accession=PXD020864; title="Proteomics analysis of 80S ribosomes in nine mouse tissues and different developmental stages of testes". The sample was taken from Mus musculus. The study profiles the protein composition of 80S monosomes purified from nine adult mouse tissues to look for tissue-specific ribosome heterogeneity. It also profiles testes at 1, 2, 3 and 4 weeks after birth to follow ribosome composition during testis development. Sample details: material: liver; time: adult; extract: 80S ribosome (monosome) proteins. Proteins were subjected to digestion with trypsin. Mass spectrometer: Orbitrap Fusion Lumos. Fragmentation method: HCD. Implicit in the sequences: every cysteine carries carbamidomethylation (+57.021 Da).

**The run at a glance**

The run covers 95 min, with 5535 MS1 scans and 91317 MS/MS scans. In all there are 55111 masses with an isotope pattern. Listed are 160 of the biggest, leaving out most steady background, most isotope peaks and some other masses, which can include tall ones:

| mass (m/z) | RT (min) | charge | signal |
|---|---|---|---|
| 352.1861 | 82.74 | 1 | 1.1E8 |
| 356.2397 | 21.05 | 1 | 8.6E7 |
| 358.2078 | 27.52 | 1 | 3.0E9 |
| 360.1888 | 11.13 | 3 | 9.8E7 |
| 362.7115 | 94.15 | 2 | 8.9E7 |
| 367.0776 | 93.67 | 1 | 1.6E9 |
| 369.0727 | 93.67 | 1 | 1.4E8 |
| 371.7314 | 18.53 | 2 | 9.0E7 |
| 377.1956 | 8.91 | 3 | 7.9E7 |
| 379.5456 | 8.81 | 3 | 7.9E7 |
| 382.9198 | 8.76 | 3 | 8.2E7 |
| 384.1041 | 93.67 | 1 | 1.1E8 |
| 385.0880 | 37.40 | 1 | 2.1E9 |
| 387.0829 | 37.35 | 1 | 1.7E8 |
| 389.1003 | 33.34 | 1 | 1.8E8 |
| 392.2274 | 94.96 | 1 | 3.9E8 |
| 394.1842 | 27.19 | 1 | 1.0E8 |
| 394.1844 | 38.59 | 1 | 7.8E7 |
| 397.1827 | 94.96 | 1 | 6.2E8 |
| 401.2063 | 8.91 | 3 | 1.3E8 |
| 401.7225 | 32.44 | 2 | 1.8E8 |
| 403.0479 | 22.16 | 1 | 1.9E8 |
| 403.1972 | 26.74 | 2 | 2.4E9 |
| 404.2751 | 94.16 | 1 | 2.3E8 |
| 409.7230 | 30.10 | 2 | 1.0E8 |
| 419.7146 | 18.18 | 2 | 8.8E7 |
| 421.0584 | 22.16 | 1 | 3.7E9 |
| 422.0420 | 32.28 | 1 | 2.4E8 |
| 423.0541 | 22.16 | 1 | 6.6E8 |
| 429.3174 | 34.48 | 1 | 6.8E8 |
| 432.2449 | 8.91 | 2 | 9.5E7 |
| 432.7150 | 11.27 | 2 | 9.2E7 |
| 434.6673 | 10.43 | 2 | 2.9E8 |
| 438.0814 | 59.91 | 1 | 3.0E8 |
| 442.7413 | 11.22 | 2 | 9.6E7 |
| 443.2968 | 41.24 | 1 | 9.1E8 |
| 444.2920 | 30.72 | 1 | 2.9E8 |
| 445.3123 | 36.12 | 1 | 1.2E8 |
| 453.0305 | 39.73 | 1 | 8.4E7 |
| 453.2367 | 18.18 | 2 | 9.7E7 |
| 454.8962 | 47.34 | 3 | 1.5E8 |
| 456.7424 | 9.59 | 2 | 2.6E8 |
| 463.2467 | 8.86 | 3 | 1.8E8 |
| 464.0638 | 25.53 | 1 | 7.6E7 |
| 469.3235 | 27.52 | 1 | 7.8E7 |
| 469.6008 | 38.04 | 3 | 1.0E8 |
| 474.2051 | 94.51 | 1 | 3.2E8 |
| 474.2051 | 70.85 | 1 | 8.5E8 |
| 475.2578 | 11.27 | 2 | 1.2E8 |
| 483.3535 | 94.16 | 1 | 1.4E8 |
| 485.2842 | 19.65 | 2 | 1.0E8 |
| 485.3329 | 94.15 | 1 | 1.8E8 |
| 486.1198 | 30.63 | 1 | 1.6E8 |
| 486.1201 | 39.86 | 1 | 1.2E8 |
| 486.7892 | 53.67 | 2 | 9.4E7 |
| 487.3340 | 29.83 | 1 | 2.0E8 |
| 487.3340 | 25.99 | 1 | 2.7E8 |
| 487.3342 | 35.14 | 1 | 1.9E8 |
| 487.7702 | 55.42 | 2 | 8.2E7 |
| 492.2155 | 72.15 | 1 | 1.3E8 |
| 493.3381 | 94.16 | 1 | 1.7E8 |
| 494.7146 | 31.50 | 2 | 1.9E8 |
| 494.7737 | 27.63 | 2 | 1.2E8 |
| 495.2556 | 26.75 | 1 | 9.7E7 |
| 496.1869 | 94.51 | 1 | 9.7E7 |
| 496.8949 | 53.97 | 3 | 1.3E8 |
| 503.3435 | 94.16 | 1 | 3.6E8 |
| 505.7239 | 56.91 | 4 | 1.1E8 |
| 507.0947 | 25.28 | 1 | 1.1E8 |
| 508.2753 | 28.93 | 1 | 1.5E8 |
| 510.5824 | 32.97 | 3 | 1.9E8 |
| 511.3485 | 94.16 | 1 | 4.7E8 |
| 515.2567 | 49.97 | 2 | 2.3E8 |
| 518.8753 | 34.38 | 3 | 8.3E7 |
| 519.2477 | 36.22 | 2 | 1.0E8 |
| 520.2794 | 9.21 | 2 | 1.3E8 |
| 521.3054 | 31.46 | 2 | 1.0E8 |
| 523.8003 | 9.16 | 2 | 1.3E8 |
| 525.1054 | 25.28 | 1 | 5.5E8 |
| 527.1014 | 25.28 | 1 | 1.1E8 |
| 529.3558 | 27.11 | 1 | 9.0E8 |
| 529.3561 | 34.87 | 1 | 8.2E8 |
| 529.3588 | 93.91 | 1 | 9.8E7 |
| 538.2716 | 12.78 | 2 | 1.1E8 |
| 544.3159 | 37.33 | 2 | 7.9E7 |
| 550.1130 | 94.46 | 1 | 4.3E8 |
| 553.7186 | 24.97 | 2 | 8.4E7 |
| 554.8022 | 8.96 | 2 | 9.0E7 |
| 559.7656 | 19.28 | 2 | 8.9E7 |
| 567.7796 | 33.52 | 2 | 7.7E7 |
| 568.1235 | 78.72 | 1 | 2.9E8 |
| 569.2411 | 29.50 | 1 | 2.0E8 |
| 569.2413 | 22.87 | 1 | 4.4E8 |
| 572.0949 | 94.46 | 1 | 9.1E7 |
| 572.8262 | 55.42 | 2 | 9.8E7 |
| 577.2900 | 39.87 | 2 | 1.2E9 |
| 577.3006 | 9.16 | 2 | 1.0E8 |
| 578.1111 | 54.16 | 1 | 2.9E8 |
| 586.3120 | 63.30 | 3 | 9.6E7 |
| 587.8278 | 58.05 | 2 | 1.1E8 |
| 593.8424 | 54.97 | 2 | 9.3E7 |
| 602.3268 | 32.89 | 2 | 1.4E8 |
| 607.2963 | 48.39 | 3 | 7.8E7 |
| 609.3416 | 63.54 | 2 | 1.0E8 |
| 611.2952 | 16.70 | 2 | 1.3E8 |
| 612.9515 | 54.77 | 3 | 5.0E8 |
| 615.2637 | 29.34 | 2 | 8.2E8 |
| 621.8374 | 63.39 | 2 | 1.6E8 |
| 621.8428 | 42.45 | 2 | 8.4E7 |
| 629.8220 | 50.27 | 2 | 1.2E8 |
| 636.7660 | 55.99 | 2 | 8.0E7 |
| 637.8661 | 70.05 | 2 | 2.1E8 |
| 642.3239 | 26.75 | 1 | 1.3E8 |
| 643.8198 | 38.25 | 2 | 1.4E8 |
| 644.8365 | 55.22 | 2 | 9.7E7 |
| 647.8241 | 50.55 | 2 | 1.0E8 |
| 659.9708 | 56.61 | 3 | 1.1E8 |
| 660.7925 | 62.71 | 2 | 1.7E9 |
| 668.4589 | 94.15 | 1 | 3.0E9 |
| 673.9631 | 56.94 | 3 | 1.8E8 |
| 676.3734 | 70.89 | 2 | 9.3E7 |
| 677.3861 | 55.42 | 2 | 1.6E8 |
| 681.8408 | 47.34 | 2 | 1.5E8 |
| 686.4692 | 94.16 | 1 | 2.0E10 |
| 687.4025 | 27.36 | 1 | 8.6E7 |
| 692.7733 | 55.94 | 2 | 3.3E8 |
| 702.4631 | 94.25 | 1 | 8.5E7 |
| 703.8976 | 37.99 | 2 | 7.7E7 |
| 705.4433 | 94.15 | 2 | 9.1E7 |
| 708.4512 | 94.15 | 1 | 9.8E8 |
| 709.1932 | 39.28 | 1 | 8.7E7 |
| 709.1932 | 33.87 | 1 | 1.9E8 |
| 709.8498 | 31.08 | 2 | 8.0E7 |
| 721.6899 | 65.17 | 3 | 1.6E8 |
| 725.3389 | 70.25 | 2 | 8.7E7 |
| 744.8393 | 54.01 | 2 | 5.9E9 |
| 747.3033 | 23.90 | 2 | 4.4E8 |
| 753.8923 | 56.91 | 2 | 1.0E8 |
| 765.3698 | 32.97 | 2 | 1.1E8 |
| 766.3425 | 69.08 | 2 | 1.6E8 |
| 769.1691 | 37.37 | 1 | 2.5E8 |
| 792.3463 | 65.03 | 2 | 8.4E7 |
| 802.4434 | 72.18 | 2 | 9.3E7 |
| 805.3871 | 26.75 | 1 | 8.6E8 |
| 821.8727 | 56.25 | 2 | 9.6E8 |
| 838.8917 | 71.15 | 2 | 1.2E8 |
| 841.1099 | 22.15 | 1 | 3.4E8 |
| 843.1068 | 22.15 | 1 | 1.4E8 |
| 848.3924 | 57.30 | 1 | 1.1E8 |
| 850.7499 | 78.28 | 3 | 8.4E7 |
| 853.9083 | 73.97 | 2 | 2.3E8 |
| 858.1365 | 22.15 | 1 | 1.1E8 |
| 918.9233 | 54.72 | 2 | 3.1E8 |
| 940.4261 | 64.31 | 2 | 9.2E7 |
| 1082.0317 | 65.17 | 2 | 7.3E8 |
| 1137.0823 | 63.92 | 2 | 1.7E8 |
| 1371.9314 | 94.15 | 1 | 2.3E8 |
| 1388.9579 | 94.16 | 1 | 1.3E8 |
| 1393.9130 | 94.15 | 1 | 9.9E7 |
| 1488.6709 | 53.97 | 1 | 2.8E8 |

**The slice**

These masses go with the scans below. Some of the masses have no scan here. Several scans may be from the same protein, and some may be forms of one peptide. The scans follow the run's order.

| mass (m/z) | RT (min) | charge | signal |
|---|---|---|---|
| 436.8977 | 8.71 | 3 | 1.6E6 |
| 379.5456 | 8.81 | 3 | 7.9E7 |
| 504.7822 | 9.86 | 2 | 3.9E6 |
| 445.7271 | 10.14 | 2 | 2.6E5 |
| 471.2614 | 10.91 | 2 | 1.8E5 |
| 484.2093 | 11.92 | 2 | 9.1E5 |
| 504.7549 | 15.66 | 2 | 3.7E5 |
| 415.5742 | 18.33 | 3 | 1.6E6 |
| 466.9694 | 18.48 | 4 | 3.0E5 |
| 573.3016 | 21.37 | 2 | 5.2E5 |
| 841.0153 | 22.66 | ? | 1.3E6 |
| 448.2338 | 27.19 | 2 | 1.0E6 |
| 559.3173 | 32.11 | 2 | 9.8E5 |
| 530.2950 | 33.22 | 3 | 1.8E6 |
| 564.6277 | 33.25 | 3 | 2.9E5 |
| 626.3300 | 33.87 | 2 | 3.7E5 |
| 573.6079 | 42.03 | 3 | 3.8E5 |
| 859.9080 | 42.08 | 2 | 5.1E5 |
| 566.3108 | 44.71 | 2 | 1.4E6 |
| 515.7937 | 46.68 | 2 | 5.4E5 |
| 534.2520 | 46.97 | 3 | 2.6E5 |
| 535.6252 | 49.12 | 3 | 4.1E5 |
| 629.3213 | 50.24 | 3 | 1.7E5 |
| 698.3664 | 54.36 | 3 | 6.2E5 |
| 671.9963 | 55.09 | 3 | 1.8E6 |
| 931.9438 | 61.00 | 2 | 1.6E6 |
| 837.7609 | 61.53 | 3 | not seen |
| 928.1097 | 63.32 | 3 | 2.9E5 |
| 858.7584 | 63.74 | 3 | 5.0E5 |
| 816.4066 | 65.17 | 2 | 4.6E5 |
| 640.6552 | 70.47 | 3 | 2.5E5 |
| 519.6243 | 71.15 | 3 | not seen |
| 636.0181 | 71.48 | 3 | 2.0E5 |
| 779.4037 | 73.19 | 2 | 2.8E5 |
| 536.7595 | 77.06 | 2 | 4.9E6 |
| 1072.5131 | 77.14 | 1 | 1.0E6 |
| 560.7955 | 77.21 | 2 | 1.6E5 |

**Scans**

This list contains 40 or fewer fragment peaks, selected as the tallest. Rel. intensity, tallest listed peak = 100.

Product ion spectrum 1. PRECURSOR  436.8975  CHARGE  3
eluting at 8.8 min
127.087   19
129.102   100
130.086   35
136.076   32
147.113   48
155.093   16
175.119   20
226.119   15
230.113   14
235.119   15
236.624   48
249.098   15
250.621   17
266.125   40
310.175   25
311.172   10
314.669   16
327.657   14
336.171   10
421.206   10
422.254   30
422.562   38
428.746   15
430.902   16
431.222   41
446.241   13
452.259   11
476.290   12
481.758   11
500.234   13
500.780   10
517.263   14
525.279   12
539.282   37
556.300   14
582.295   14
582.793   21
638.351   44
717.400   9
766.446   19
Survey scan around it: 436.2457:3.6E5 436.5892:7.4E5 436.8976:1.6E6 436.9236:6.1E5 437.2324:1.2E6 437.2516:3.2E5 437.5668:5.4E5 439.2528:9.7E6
Likeliest peptide: HQPHK[Carbamyl]VTQYK, fairly high
Source protein: Large ribosomal subunit protein eL42 (Rpl36a, P83882)
Matched peaks: y(1)-H2O (129.102); y(1) (147.113); y(5) (638.351); parent-NH3 3+ (431.222); b(2) (266.125); y(4) (539.282); y(1)-NH3 (130.086); Y immonium (136.076); y(2) (310.175); b(4) 2+ (250.621); internal-PH (235.119); b(2)-NH3 (249.098); internal-QP (226.119); internal-TQ (230.113); b(5)-NH3 2+ (327.657); b(4) (500.234); y(3)-NH3 (421.206); b(5) 2+ (336.171)

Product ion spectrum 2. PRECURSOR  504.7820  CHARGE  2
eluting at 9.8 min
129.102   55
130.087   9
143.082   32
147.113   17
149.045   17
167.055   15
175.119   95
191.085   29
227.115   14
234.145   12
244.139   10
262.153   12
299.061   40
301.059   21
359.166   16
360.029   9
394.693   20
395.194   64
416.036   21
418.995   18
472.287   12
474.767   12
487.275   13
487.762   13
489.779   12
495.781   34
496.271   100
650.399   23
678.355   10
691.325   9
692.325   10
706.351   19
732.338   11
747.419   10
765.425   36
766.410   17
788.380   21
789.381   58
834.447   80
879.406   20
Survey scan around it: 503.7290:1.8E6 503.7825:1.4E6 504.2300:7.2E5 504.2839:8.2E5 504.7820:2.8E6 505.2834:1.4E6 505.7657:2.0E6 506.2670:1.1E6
Likeliest peptide: SRDSFLKR, high
Source protein: Large ribosomal subunit protein eL21 (Rpl21, O09167)
Matched peaks: parent-NH3 2+ (496.271); y(1) (175.119); b(7) (834.447); y(6) (765.425); parent-H2O 2+ (495.781); y(5) (650.399); b(6) (706.351); b(3) (359.166); b(2)-NH3 (227.115); a(6) (678.355); y(6)-H2O (747.419); b(2) (244.139)

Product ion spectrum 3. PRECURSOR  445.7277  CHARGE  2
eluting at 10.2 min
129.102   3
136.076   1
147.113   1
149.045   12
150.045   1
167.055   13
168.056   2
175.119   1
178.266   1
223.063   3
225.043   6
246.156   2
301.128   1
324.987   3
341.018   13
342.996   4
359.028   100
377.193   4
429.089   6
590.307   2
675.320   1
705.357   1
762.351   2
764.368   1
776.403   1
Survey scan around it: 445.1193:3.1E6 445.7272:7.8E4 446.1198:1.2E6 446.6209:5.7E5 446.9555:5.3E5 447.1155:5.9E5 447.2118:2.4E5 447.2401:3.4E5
Likeliest peptide: KSWQDAR, fairly high
Source protein: Macrophage mannose receptor 1 (Mrc1, Q61830)
Matched peaks: y(6) (762.351); y(2) (246.156); y(5) (675.320); y(1) (175.119)

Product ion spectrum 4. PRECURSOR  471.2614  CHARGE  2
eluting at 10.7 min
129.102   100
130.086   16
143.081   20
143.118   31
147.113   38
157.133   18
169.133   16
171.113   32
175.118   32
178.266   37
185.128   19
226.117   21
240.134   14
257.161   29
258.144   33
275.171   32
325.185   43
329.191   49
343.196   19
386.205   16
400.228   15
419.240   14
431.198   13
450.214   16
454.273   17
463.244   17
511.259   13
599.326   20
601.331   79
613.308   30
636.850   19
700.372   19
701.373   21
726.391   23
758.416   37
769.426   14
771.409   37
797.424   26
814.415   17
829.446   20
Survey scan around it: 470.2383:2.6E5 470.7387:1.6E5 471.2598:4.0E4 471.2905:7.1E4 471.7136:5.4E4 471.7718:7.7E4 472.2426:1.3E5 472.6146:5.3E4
Likeliest peptide: AVATAQAPGR, high
Source protein: Telomerase protein component 1 (Tep1, P97499)
Matched peaks: y(3) (329.191); b(4)-H2O (325.185); y(8) (771.409); y(1) (175.118); b(2) (171.113); a(2) (143.118); internal-APG (226.117); y(6) (599.326); y(7) (700.372); b(4) (343.196); y(8) 2+ (386.205); y(4) (400.228); y(5)-NH3 (511.259)

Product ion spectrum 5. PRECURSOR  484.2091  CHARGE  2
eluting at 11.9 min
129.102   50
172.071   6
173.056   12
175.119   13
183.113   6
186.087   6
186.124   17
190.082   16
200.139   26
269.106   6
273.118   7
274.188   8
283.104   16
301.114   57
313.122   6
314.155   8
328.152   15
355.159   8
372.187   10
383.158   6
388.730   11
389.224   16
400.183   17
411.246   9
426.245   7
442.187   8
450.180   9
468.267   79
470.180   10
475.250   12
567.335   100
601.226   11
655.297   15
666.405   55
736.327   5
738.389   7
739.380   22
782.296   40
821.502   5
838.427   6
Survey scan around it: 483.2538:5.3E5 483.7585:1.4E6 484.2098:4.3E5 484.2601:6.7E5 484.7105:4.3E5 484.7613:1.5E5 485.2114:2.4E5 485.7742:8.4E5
Likeliest peptide: GKGGSMHMY, very low
Source protein: Pyruvate dehydrogenase E1 component subunit alpha, somatic form, mitochondrial (Pdha1, P35486) (or a close relative), if the peptide is right
Matched peaks: y(7) (782.296); b(2) (186.124); b(7) 2+ (328.152); b(7) (655.297); y(3) (450.180); y(2) (313.122)

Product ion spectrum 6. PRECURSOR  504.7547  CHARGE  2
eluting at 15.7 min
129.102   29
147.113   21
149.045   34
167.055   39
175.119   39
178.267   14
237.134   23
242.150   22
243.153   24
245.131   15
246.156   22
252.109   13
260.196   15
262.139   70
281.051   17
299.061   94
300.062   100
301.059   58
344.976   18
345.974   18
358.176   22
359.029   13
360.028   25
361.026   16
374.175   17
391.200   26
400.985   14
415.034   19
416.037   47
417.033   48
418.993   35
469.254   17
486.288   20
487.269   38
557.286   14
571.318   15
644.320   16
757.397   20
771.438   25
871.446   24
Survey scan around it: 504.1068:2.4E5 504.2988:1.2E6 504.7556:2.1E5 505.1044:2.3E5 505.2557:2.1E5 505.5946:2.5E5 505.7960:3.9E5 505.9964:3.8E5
Likeliest peptide: HNLSPMPGR, fairly high
Source protein: Telomerase protein component 1 (Tep1, P97499)
Matched peaks: y(1) (175.119); y(8) (871.446); y(7) (757.397); y(6) (644.320); y(5) (557.286); b(2) (252.109)

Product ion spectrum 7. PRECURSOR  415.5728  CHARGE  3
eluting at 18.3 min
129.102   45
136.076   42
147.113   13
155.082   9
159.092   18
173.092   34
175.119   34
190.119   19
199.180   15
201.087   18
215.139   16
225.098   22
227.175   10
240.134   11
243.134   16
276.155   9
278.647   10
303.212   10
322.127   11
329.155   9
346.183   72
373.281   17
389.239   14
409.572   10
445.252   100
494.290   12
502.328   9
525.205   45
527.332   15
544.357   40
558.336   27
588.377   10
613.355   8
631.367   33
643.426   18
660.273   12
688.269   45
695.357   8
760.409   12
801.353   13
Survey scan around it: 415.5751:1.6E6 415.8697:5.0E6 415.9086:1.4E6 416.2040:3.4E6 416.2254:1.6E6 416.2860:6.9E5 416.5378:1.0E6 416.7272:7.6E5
Likeliest peptide: EKGTWVQLKR, high
Source protein: Large ribosomal subunit protein eL21 (Rpl21, O09167)
Matched peaks: y(4) (544.357); y(1) (175.119); y(9) 2+ (558.336); y(5) (643.426); W immonium (159.092); y(4)-NH3 (527.332); y(8) 2+ (494.290); b(2)-H2O (240.134); parent-H2O 3+ (409.572); y(2) (303.212)

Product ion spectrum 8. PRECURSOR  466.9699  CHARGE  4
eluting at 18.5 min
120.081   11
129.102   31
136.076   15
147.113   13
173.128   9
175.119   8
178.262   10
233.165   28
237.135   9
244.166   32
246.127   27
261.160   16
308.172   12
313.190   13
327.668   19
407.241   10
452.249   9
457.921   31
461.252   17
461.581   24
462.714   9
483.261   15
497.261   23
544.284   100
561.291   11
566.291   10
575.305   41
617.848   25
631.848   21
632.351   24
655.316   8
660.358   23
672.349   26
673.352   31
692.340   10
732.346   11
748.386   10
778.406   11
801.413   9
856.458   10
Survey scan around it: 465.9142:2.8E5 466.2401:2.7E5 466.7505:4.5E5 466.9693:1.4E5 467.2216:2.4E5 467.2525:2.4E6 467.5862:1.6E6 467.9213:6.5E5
Likeliest peptide: KYCQRPCDSLHLCK, low
Source protein: Zinc finger CCCH-type antiviral protein 1 (Zc3hav1, Q3UPF5), if the peptide is right
Matched peaks: y(1)-H2O (129.102); b(5) 3+ (246.127); Y immonium (136.076); y(1) (147.113); parent-NH3 4+ (462.714)

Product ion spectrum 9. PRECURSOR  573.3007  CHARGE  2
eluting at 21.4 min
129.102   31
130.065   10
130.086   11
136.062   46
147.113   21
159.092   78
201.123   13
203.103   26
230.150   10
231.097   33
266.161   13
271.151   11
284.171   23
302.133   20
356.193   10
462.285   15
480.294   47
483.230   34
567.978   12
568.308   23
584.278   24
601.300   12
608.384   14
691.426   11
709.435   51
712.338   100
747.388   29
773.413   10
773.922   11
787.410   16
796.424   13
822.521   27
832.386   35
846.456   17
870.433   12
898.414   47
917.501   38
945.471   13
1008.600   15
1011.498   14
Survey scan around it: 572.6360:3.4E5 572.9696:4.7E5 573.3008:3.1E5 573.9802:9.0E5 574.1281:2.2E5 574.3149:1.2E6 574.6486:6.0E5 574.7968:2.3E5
Likeliest peptide: LSISEQNAQR, low
Source protein: Apolipoprotein B-100 (Apob, E9Q414), if the peptide is right
Matched peaks: y(7) (832.386); y(8) (945.471); b(2) (201.123)

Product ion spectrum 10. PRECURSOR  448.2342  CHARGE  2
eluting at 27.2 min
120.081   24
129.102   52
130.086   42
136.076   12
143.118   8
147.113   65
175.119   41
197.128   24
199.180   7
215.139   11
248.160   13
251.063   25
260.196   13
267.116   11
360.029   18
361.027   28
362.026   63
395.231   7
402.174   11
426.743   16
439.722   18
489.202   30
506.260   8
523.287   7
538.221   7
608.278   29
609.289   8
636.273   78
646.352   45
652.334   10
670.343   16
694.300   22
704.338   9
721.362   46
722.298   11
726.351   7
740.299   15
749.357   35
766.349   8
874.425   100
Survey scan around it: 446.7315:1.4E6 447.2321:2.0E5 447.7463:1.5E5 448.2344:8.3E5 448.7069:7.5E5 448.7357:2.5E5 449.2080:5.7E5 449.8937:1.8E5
Likeliest peptide: [Carbamyl]-SRDSFLK, low
Source protein: Large ribosomal subunit protein eL21 (Rpl21, O09167), if the peptide is right
Matched peaks: b(5) (636.273); y(1) (147.113); y(1)-H2O (129.102); a(6) (721.362); y(1)-NH3 (130.086); b(6) (749.357); b(4) (489.202); a(5) (608.278); F immonium (120.081); parent-NH3 2+ (439.722); y(2) (260.196); b(3) (402.174)

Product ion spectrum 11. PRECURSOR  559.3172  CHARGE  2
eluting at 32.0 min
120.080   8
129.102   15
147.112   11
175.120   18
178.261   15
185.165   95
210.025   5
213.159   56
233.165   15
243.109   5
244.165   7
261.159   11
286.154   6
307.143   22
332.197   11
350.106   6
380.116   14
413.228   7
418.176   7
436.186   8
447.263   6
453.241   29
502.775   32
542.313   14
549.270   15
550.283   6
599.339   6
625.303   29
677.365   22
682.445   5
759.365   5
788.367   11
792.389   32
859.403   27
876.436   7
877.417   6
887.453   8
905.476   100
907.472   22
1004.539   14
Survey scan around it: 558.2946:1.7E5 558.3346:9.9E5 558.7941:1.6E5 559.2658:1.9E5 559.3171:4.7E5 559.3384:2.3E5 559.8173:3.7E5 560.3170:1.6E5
Likeliest peptide: IVLDKLECK, high
Source protein: GTP cyclohydrolase 1 feedback regulatory protein (Gchfr, P99025)
Matched peaks: y(7) (905.476); a(2) (185.165); b(2) (213.159); y(8) 2+ (502.775); y(6) (792.389); y(7) 2+ (453.241); y(2) (307.143); y(5) (677.365); y(4) (549.270); y(1)-H2O (129.102); y(8) (1004.539); y(1) (147.112); y(3) (436.186); y(3)-H2O (418.176); b(6) (682.445)
Probable co-eluting peptide: LFAYPDTHR, 2+, precursor 560.28. Ions: y(1) (175.120); b(2) (261.159); b(3) (332.197); y(3) (413.228); y(5) (625.303); y(6) (788.367); y(7) (859.403)

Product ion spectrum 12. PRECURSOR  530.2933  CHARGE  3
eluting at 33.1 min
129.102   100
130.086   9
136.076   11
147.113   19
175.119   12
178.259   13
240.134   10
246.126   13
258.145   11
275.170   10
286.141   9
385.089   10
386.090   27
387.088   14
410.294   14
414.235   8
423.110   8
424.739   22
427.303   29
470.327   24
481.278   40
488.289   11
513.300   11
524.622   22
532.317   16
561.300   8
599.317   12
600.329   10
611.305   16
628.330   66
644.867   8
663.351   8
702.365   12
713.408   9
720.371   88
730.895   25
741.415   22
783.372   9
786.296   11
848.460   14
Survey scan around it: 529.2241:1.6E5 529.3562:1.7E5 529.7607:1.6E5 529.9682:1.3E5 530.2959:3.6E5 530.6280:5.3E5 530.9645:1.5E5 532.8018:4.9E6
Likeliest peptide: KGDIVDIKGMGTVQK, high
Source protein: Large ribosomal subunit protein eL21 (Rpl21, O09167)
Matched peaks: y(1)-H2O (129.102); y(7) (720.371); b(6) (628.330); y(9) 2+ (481.278); y(14) 2+ (730.895); parent-NH3 3+ (524.622); b(7) (741.415); y(8) 2+ (424.739); y(1) (147.113); y(5) (532.317); b(6)-NH3 (611.305); y(8) (848.460); b(12)-H2O 2+ (599.317); y(7)-H2O (702.365); b(5) (513.300); y(2)-NH3 (258.145); y(2) (275.170); internal-GDI (286.141); y(1)-NH3 (130.086); b(4) (414.235); y(6) (663.351); y(12) 2+ (644.867)

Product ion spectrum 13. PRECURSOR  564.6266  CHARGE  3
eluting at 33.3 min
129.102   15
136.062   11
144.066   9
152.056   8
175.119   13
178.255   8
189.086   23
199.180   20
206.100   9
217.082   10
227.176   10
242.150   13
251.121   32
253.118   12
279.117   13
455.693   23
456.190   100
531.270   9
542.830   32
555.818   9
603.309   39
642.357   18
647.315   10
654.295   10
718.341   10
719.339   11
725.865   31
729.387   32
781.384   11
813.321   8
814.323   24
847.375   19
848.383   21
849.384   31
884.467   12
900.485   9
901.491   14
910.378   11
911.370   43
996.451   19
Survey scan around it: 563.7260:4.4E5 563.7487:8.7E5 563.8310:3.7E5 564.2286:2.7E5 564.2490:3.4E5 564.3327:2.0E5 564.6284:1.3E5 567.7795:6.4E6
Likeliest peptide: LQEIFNTAKEQQSR, fairly high
Source protein: Apolipoprotein B-100 (Apob, E9Q414)
Matched peaks: y(12) 2+ (725.865); y(1) (175.119); b(2) (242.150); y(13)-NH3 2+ (781.384); y(5) (647.315); y(9) 2+ (531.270)

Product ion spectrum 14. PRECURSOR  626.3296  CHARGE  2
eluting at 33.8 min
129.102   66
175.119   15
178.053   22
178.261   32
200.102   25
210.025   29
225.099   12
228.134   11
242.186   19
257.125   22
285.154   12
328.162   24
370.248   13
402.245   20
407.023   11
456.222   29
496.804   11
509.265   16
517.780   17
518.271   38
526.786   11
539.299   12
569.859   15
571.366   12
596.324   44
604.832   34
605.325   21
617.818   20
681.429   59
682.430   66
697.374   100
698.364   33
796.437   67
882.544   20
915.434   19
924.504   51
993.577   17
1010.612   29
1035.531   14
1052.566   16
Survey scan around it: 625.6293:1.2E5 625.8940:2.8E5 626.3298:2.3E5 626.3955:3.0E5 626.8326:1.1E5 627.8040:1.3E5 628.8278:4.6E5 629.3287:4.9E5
Likeliest peptide: [Carbamyl]-GVQQVTGHGGLR, medium
Source protein: NADH dehydrogenase [ubiquinone] 1 alpha subcomplex subunit 12 (Ndufa12, Q7TMF3), if the peptide is right
Matched peaks: y(7) (697.374); y(8) (796.437); y(9) (924.504); y(6) (596.324); y(10)-NH3 2+ (518.271); b(4) (456.222); b(2) (200.102); b(3) (328.162); internal-QQ (257.125); y(4) (402.245); parent-NH3 2+ (617.818); y(10)-H2O 2+ (517.780); y(10) (1052.566); y(1) (175.119); y(10)-NH3 (1035.531); y(5) (539.299); internal-VQ (228.134); y(10) 2+ (526.786)

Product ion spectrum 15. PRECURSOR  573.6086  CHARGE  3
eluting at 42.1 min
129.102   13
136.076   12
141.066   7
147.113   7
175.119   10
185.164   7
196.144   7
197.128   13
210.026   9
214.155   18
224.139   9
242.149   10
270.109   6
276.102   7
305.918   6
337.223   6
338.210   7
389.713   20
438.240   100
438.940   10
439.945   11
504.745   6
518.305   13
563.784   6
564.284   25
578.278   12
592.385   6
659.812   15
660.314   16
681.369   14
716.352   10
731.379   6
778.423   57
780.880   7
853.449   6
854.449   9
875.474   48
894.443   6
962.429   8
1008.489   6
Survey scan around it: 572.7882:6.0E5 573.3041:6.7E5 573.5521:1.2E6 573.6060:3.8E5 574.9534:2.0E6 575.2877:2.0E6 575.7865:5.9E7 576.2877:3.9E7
Likeliest peptide: GTELYFNYGNRQEK, high
Source protein: Macrophage mannose receptor 1 (Mrc1, Q61830)
Matched peaks: y(10) 2+ isotope (660.314); y(10) 2+ (659.812); y(1)-H2O (129.102); y(9) 2+ (578.278); Y immonium (136.076); y(11) 2+ (716.352); y(12) 2+ (780.880); b(2)-H2O (141.066); y(1) (147.113); b(3)-H2O (270.109); y(7) (894.443); y(6) (731.379); y(8) (1008.489); y(8) 2+ (504.745)

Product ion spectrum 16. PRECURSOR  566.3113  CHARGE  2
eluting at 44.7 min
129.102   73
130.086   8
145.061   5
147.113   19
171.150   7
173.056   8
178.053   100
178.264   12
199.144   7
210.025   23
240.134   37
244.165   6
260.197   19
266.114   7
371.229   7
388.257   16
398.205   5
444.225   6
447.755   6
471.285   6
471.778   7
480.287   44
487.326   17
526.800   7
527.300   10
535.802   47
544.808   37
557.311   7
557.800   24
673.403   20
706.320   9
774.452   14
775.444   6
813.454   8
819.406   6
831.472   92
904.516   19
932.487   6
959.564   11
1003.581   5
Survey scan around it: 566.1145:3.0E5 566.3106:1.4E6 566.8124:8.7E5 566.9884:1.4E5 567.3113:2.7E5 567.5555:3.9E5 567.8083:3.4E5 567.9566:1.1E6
Likeliest peptide: [Carbamyl]-EKGTWVQLK, fairly high
Source protein: Large ribosomal subunit protein eL21 (Rpl21, O09167)
Matched peaks: y(7) (831.472); y(1)-H2O (129.102); y(8) 2+ (480.287); parent-NH3 2+ (557.800); y(5) (673.403); y(1) (147.113); y(2) (260.197); y(4) (487.326); y(3) (388.257); y(6) (774.452); y(8) (959.564); internal-WVQL (527.300); y(7)-H2O (813.454); b(1) (173.056); y(1)-NH3 (130.086); y(8)-NH3 2+ (471.778); y(3)-NH3 (371.229); parent-H2O 2+ (557.311); y(4) 2+ (244.165); y(8)-H2O 2+ (471.285); internal-GTWV (444.225); a(1) (145.061)

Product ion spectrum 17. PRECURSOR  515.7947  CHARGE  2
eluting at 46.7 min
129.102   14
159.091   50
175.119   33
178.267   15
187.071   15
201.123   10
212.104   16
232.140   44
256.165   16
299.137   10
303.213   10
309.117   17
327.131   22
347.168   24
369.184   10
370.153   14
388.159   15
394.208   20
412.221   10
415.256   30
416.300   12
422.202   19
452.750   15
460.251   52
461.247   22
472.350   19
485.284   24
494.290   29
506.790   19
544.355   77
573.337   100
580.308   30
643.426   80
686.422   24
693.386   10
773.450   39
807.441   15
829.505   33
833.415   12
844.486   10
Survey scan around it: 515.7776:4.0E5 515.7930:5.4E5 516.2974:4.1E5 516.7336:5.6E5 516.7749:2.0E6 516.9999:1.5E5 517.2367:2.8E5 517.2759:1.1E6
Compared with scan 7, this peptide measures about 214.12 Da lighter. Recurring here: that scan's y(1), y(2), y(4) and y(5).
Likeliest peptide: [Carbamyl]-GTWVQLKR, medium
Source protein: Large ribosomal subunit protein eL21 (Rpl21, O09167), if the peptide is right
Matched peaks: y(5) (643.426); y(4) (544.355); W immonium (159.091); y(6) (829.505); y(1) (175.119); y(6) 2+ (415.256); parent-H2O 2+ (506.790); b(3) (388.159); b(3)-H2O (370.153); y(3) (416.300); y(2) (303.213)

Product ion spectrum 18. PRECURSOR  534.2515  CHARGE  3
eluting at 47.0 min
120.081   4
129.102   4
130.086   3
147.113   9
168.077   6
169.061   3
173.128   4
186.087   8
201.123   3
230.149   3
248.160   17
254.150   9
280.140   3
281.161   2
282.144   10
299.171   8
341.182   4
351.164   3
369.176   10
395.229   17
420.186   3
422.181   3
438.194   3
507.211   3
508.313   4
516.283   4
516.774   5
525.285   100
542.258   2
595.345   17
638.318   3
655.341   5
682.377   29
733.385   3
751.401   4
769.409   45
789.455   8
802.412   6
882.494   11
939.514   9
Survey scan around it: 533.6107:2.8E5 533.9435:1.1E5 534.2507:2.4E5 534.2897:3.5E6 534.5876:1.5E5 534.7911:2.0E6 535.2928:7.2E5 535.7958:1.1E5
Likeliest peptide: WKVYGTTDDLCSR, low
Source protein: Macrophage mannose receptor 1 (Mrc1, Q61830), if the peptide is right
Matched peaks: y(3) (422.181)
Probable co-eluting peptide: QGLSSSIFTK, 2+, precursor 534.29. Ions: y(1) (147.113); b(2) (186.087); y(2) (248.160); b(3) (299.171); y(3) (395.229); y(4) (508.313); y(5) (595.345); y(6) (682.377); y(7) (769.409); y(8) (882.494); y(9) (939.514)

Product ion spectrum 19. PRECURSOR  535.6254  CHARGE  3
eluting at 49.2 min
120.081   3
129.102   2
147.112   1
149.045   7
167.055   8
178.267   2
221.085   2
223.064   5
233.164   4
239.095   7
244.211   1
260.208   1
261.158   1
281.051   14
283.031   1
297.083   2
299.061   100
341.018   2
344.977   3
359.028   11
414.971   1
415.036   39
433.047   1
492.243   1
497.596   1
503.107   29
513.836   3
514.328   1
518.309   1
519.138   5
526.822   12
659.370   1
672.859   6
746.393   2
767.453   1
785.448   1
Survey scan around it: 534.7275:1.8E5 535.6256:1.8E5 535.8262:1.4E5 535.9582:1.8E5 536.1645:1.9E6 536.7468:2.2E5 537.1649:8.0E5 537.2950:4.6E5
Likeliest peptide: LFSGSNTLHLVSTTK, fairly high
Source protein: Apolipoprotein B-100 (Apob, E9Q414)
Matched peaks: y(13) 2+ (672.859); a(2) (233.164); F immonium (120.081); y(1)-H2O (129.102); y(14) 2+ (746.393); b(2) (261.158); y(7) (785.448); b(5) (492.243); y(1) (147.112)

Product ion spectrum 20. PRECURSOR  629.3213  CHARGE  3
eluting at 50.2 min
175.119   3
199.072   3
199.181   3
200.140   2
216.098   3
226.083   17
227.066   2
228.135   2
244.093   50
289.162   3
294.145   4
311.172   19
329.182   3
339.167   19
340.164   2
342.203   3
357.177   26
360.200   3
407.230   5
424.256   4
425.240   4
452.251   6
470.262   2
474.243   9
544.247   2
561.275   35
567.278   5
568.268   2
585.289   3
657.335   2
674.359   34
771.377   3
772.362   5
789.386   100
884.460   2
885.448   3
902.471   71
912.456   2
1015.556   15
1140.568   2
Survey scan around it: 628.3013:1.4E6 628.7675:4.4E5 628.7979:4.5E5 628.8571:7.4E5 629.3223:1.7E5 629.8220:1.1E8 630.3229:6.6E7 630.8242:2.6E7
Likeliest peptide: ALDGLWHFRADLSNNR at M+1, low
Source protein: Beta-glucuronidase (Gusb, P12265), if the peptide is right
Matched peaks: y(7) (789.386); b(4) (357.177); b(4)-H2O (339.167); b(5)-H2O (452.251); y(7)-NH3 (772.362); a(4) (329.182); y(7)-H2O (771.377); y(2) (289.162); y(1) (175.119); b(5) (470.262)

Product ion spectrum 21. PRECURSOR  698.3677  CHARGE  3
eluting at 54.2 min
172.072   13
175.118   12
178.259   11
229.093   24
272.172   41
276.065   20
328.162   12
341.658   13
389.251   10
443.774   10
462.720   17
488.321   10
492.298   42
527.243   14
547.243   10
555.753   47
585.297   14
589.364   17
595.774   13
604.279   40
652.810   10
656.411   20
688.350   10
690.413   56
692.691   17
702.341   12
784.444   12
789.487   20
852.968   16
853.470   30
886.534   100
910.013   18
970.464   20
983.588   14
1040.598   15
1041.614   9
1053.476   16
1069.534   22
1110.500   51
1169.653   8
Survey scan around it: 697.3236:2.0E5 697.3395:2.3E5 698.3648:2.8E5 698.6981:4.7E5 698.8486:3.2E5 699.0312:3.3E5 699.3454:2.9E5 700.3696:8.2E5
Likeliest peptide: CDLHRLEEGPPVTTVLTR, fairly high
Source protein: Pyruvate dehydrogenase E1 component subunit alpha, somatic form, mitochondrial (Pdha1, P35486)
Matched peaks: y(8) (886.534); y(6) (690.413); b(9) (1110.500); b(9) 2+ (555.753); y(9) 2+ (492.298); b(10) 2+ (604.279); y(15) 2+ isotope (853.470); b(2) (276.065); y(7) (789.487); y(5) (589.364); parent-NH3 3+ (692.691); b(7) 2+ (462.720); y(15) 2+ (852.968); b(8) (1053.476); b(8) 2+ (527.243); y(9) (983.588); b(5) 2+ (341.658); b(12) 2+ (702.341); y(14) 2+ (784.444); y(1) (175.118); y(4) (488.321); y(8) 2+ (443.774); y(3) (389.251); b(11) 2+ (652.810); b(9)-NH3 2+ (547.243); y(11) (1169.653)

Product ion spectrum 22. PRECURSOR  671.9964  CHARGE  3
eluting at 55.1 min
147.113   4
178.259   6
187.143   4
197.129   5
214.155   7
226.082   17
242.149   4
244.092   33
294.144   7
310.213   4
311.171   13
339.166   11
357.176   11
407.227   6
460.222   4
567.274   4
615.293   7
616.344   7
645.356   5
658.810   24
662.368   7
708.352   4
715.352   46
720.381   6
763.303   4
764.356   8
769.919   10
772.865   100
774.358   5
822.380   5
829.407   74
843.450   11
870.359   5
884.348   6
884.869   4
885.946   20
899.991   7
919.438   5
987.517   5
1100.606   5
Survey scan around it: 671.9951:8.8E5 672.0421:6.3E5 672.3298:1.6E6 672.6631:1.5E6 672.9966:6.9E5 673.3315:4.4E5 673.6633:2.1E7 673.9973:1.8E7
Likeliest peptide: ENIIDLTNAN[Ammonia-loss]RCLEARE, very low; ENIIDLTN[Ammonia-loss]ANRCLEARE, very low
Source protein: Major urinary protein 20 (Mup20, Q5FW60), if the peptide is right
Matched peaks (top candidate): y(13) 2+ (772.865); y(14) 2+ (829.407); y(12) 2+ (715.352); b(2) (244.092); y(11) 2+ (658.810); y(15) 2+ (885.946); b(2)-H2O (226.082); b(3)-H2O (339.166); b(3) (357.176); y(13)-NH3 2+ (764.356); b(5)-H2O (567.274)

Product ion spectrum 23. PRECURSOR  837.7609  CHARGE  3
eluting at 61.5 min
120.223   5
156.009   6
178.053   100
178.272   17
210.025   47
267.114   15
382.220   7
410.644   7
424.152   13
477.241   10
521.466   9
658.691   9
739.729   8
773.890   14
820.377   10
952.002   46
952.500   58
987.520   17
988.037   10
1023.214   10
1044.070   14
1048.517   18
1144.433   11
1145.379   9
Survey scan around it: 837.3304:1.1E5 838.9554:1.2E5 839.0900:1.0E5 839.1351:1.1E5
Likeliest peptide: MYELAPEKTQPALLSTFSGDRR at M+1, low
Source protein: Phosphatidylinositol-glycan-specific phospholipase D (Gpld1, O70362), if the peptide is right
Matched peaks: y(17) 2+ isotope (952.500); y(17) 2+ (952.002); y(18) 2+ (987.520); a(2) (267.114); y(19) 2+ (1044.070); b(3) (424.152)

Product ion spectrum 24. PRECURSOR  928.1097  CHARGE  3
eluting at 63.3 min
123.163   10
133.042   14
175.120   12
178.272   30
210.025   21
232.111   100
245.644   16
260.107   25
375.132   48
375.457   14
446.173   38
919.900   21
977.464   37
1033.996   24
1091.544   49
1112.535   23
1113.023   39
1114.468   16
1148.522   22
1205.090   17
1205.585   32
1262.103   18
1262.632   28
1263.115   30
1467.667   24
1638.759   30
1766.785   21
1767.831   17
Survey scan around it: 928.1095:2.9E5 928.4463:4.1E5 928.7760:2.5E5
Likeliest peptide: CVDALSAISVQTATCNPEAESQKFR, fairly high
Source protein: Macrophage mannose receptor 1 (Mrc1, Q61830)
Matched peaks: a(2) (232.111); y(9) (1091.544); b(3) (375.132); b(4) (446.173); y(8)-NH3 (977.464); y(10) (1205.585); y(14) (1638.759); b(2) (260.107); y(20) 2+ (1112.535); y(15) (1766.785); y(23) 2+ (1262.103); a(1) (133.042); y(1) (175.120)

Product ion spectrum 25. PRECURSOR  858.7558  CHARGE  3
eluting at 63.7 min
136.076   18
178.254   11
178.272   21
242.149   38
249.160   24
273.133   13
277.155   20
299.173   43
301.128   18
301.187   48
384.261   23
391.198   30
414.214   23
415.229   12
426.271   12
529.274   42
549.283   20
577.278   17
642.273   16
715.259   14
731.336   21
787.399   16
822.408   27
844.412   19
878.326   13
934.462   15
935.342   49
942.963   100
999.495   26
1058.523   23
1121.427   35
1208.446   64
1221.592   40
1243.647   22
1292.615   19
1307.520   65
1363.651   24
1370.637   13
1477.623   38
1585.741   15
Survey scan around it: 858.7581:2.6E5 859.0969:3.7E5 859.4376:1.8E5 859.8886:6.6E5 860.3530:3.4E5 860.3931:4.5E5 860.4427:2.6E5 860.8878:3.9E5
Likeliest peptide: YLNWLPGSPSSEPGKSCVSLNPGK, fairly high
Source protein: Macrophage mannose receptor 1 (Mrc1, Q61830)
Matched peaks: y(19) 2+ (942.963); y(3) (301.187); y(6)-H2O 2+ (299.173); b(3) (391.198); y(16) 2+ (822.408); y(20) 2+ (999.495); a(2) (249.160); internal-LNW (414.214); y(12) (1243.647); a(4) (549.283); b(2) (277.155); Y immonium (136.076); b(4) (577.278); y(4) (415.229)

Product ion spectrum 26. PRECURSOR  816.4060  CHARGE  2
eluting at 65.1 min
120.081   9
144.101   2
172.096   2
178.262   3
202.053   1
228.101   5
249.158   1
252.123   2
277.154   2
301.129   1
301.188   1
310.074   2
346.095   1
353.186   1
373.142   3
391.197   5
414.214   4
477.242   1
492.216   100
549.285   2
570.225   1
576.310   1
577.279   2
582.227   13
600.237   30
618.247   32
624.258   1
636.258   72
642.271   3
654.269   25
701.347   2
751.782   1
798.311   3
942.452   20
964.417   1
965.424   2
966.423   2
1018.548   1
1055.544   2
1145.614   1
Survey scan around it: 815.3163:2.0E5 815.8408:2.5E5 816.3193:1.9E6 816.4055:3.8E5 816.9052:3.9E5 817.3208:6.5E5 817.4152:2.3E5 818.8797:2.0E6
Relative to scan 25, this peptide measures about 942.45 Da lighter. Shared peaks include that scan's b(2), b(3), b(4) and y(3).
Likeliest peptide: YLNWLPGSPSSEPGK, fairly high
Source protein: Macrophage mannose receptor 1 (Mrc1, Q61830)
Matched peaks: y(10) (942.452); b(3) (391.197); y(11) (1055.544); b(2) (277.154); y(7) (701.347); a(4) (549.285); b(4) (577.279); a(2) (249.158); y(3) (301.188)

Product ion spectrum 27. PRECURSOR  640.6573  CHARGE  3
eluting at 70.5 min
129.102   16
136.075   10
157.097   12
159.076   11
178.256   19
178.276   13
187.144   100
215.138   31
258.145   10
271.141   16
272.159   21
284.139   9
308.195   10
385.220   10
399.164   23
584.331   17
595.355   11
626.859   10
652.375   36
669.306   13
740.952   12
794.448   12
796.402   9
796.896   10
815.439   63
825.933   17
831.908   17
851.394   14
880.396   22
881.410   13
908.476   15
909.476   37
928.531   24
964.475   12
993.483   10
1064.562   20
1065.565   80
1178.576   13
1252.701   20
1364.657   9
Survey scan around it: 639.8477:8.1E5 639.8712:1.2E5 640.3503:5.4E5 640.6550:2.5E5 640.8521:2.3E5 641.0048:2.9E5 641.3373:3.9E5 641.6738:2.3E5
Likeliest peptide: TGVAGGLWDVLSCEEKAK, fairly high
Source protein: Macrophage mannose receptor 1 (Mrc1, Q61830)
Matched peaks: y(15) 2+ (831.908); y(1)-H2O (129.102); y(7) (851.394); y(10) (1178.576); y(8) (964.475); b(2) (159.076); y(14) 2+ isotope (796.896); b(3) (258.145); y(14) 2+ (796.402); y(11) (1364.657)
Probable co-eluting peptide: VGNPWDPNILYGPLHTK, 3+, precursor 641.00. Ions: b(2) (157.097); b(3) (271.141); y(3) (385.220); y(5) (595.355); y(6) (652.375); y(7) (815.439); b(8) (880.396); y(8) (928.531); b(9) (993.483); y(11) (1252.701)

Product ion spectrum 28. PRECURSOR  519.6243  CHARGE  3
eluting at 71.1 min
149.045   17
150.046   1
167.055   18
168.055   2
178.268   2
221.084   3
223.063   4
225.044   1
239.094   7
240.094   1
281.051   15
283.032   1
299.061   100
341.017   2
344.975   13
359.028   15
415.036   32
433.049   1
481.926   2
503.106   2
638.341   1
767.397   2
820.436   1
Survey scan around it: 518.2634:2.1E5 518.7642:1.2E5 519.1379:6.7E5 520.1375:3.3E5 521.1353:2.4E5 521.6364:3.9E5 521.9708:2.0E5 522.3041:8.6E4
Likeliest peptide: LPAADVAVFHTFLR, low
Source protein: Telomerase protein component 1 (Tep1, P97499), if the peptide is right
Matched peaks: y(13) 3+ (481.926); y(6) (820.436); b(7) (638.341)

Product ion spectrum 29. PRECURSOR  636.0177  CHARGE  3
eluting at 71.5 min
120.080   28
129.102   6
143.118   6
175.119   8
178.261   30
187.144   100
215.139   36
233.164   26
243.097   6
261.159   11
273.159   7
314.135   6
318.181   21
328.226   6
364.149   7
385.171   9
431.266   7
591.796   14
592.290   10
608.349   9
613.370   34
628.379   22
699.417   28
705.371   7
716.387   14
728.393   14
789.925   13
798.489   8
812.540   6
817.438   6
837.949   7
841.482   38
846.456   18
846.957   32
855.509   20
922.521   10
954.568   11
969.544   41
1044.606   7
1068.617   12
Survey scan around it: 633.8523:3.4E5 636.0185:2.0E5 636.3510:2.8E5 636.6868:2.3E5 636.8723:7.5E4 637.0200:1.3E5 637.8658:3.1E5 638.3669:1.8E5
Likeliest peptide: TILFDTFVNGVAPVEKR, high
Source protein: Apolipoprotein B-100 (Apob, E9Q414)
Matched peaks: a(2) (187.144); y(9) (969.544); b(2) (215.139); y(15) 2+ isotope (846.957); y(6) (699.417); F immonium (120.080); internal-LF-CO (233.164); y(5) (628.379); y(8) (855.509); y(15) 2+ (846.456); y(13) 2+ (716.387); y(14) 2+ (789.925); y(10) (1068.617); internal-LF (261.159); y(11) 2+ (608.349); y(1) (175.119); y(7) (798.489); y(15)-NH3 2+ (837.949); internal-FDT (364.149); b(3) (328.226)
Probable co-eluting peptide: GLFIIDPNGVVK, 2+, precursor 636.37. Ions: b(3) (318.181); b(4) (431.266); y(6) (613.370); y(7) (728.393); y(8) (841.482); y(9) (954.568)

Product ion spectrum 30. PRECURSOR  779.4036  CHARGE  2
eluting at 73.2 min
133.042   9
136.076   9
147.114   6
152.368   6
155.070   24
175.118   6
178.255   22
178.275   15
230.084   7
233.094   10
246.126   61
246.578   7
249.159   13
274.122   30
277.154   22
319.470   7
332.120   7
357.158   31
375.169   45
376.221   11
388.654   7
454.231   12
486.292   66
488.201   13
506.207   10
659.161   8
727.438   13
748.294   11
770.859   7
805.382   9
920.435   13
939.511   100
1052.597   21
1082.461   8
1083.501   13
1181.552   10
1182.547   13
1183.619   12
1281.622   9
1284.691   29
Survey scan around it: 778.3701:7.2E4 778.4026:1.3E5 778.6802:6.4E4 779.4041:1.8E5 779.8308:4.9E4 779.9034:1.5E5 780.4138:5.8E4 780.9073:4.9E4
Likeliest peptide: CLTMLPDLQPLEK, high
Source protein: Telomerase protein component 1 (Tep1, P97499)
Matched peaks: y(8) (939.511); y(4) (486.292); a(2) (246.126); b(3) (375.169); b(3)-H2O (357.158); b(2) (274.122); y(11) (1284.691); y(9) (1052.597); y(6) (727.438); b(4)-H2O (488.201); y(10) (1183.619); internal-PDLQ (454.231); internal-TM (233.094); b(4) (506.207); a(1) (133.042); y(1) (147.114)

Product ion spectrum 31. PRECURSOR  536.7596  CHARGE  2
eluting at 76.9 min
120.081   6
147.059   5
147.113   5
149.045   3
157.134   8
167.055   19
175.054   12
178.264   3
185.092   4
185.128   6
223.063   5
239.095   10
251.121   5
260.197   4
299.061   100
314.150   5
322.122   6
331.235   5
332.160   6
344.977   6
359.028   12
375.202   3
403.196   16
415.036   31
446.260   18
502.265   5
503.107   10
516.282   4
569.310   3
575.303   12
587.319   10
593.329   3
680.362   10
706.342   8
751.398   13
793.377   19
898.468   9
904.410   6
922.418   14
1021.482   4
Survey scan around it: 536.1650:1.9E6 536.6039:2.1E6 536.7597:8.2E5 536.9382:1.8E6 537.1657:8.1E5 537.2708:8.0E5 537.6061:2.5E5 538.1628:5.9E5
Likeliest peptide: [Carbamyl]-MFASFPTTK, fairly high
Source protein: Hemoglobin subunit alpha (Hba, P01942) (or a close relative)
Matched peaks: y(4) (446.260); internal-ASFP (403.196); y(7) (751.398); b(1) (175.054); y(6) (680.362); y(8) (898.468); b(2) (322.122); internal-SFP (332.160); F immonium (120.081); a(1) (147.059); y(1) (147.113); internal-SFP-H2O (314.150); y(5) (593.329)

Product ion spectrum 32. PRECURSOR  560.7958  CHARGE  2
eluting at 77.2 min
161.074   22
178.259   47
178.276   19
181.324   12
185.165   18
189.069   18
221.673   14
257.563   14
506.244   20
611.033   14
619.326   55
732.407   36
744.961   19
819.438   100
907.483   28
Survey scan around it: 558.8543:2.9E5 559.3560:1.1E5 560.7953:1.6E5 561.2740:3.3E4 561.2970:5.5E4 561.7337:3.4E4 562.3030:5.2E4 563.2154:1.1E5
Likeliest peptide: GMISLLEAMR, high
Source protein: Apolipoprotein B-100 (Apob, E9Q414)
Matched peaks: y(7) (819.438); y(5) (619.326); y(6) (732.407); a(2) (161.074); y(4) (506.244); b(2) (189.069)

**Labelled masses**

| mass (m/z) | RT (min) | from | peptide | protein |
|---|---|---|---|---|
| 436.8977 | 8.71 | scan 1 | HQPHK[Carbamyl]VTQYK | Rpl36a |
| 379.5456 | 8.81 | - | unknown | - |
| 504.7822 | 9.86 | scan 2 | SRDSFLKR | Rpl21 |
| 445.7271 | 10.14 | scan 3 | KSWQDAR | Mrc1 |
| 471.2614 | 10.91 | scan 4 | AVATAQAPGR | Tep1 |
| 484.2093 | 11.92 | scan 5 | GKGGSMHMY (only a guess) | Pdha1 (or a close relative), if the peptide is right |
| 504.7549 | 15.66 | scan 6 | HNLSPMPGR | Tep1 |
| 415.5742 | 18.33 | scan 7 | EKGTWVQLKR | Rpl21 |
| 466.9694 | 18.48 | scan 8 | KYCQRPCDSLHLCK (uncertain) | Zc3hav1, if the peptide is right |
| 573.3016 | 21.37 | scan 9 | LSISEQNAQR (uncertain) | Apob, if the peptide is right |
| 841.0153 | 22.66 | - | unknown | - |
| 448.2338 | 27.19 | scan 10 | [Carbamyl]-SRDSFLK (uncertain) | Rpl21, if the peptide is right |
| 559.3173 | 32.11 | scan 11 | IVLDKLECK | Gchfr |
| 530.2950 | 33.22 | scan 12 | KGDIVDIKGMGTVQK | Rpl21 |
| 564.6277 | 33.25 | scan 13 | LQEIFNTAKEQQSR | Apob |
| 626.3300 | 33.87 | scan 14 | [Carbamyl]-GVQQVTGHGGLR (uncertain) | Ndufa12, if the peptide is right |
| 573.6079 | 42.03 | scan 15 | GTELYFNYGNRQEK | Mrc1 |
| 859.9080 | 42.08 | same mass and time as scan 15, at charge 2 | GTELYFNYGNRQEK | Mrc1 |
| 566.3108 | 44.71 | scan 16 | [Carbamyl]-EKGTWVQLK | Rpl21 |
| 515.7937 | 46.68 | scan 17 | [Carbamyl]-GTWVQLKR (uncertain) | Rpl21, if the peptide is right |
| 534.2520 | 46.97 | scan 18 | WKVYGTTDDLCSR (uncertain) | Mrc1, if the peptide is right |
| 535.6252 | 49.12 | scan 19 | LFSGSNTLHLVSTTK | Apob |
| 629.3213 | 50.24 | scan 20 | ALDGLWHFRADLSNNR at M+1 (uncertain) | Gusb, if the peptide is right |
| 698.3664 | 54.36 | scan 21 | CDLHRLEEGPPVTTVLTR | Pdha1 |
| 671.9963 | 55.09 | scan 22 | ENIIDLTNAN[Ammonia-loss]RCLEARE (only a guess) | Mup20, if the peptide is right |
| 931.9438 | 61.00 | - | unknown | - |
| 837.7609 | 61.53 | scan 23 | MYELAPEKTQPALLSTFSGDRR at M+1 (uncertain) | Gpld1, if the peptide is right |
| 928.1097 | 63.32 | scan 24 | CVDALSAISVQTATCNPEAESQKFR | Mrc1 |
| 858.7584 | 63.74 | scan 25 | YLNWLPGSPSSEPGKSCVSLNPGK | Mrc1 |
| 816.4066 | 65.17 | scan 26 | YLNWLPGSPSSEPGK | Mrc1 |
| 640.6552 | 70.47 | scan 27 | TGVAGGLWDVLSCEEKAK | Mrc1 |
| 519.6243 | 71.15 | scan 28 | LPAADVAVFHTFLR (uncertain) | Tep1, if the peptide is right |
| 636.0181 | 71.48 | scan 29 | TILFDTFVNGVAPVEKR | Apob |
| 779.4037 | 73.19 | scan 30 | CLTMLPDLQPLEK | Tep1 |
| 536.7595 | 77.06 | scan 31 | [Carbamyl]-MFASFPTTK | Hba (or a close relative) |
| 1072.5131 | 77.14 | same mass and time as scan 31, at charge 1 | [Carbamyl]-MFASFPTTK | Hba (or a close relative) |
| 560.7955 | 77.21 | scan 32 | GMISLLEAMR | Apob |

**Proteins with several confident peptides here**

- Scans 2, 7, 12 and 16: 4 peptides of Large ribosomal subunit protein eL21 (Rpl21, O09167). These scans cover residues 36-50, 101-108 and 121-130 of its 160 residues. Scans 10 and 17 may belong here too.
- Scans 3, 15, 24, 25, 26 and 27: 6 peptides of Macrophage mannose receptor 1 (Mrc1, Q61830). These scans cover residues 35-59, 112-125, 300-323, 605-622 and 967-973 of its 1456 residues. Scan 18 may belong here too.
- Scans 4, 6 and 30: 3 peptides of Telomerase protein component 1 (Tep1, P97499). These scans cover residues 21-33, 678-686 and 2319-2328 of its 2629 residues. Scan 28 may belong here too.
- Scans 13, 19, 29 and 32: 4 peptides of Apolipoprotein B-100 (Apob, E9Q414). These scans cover residues 426-439, 542-558, 935-949 and 2086-2095 of its 4505 residues. Scan 9 may belong here too.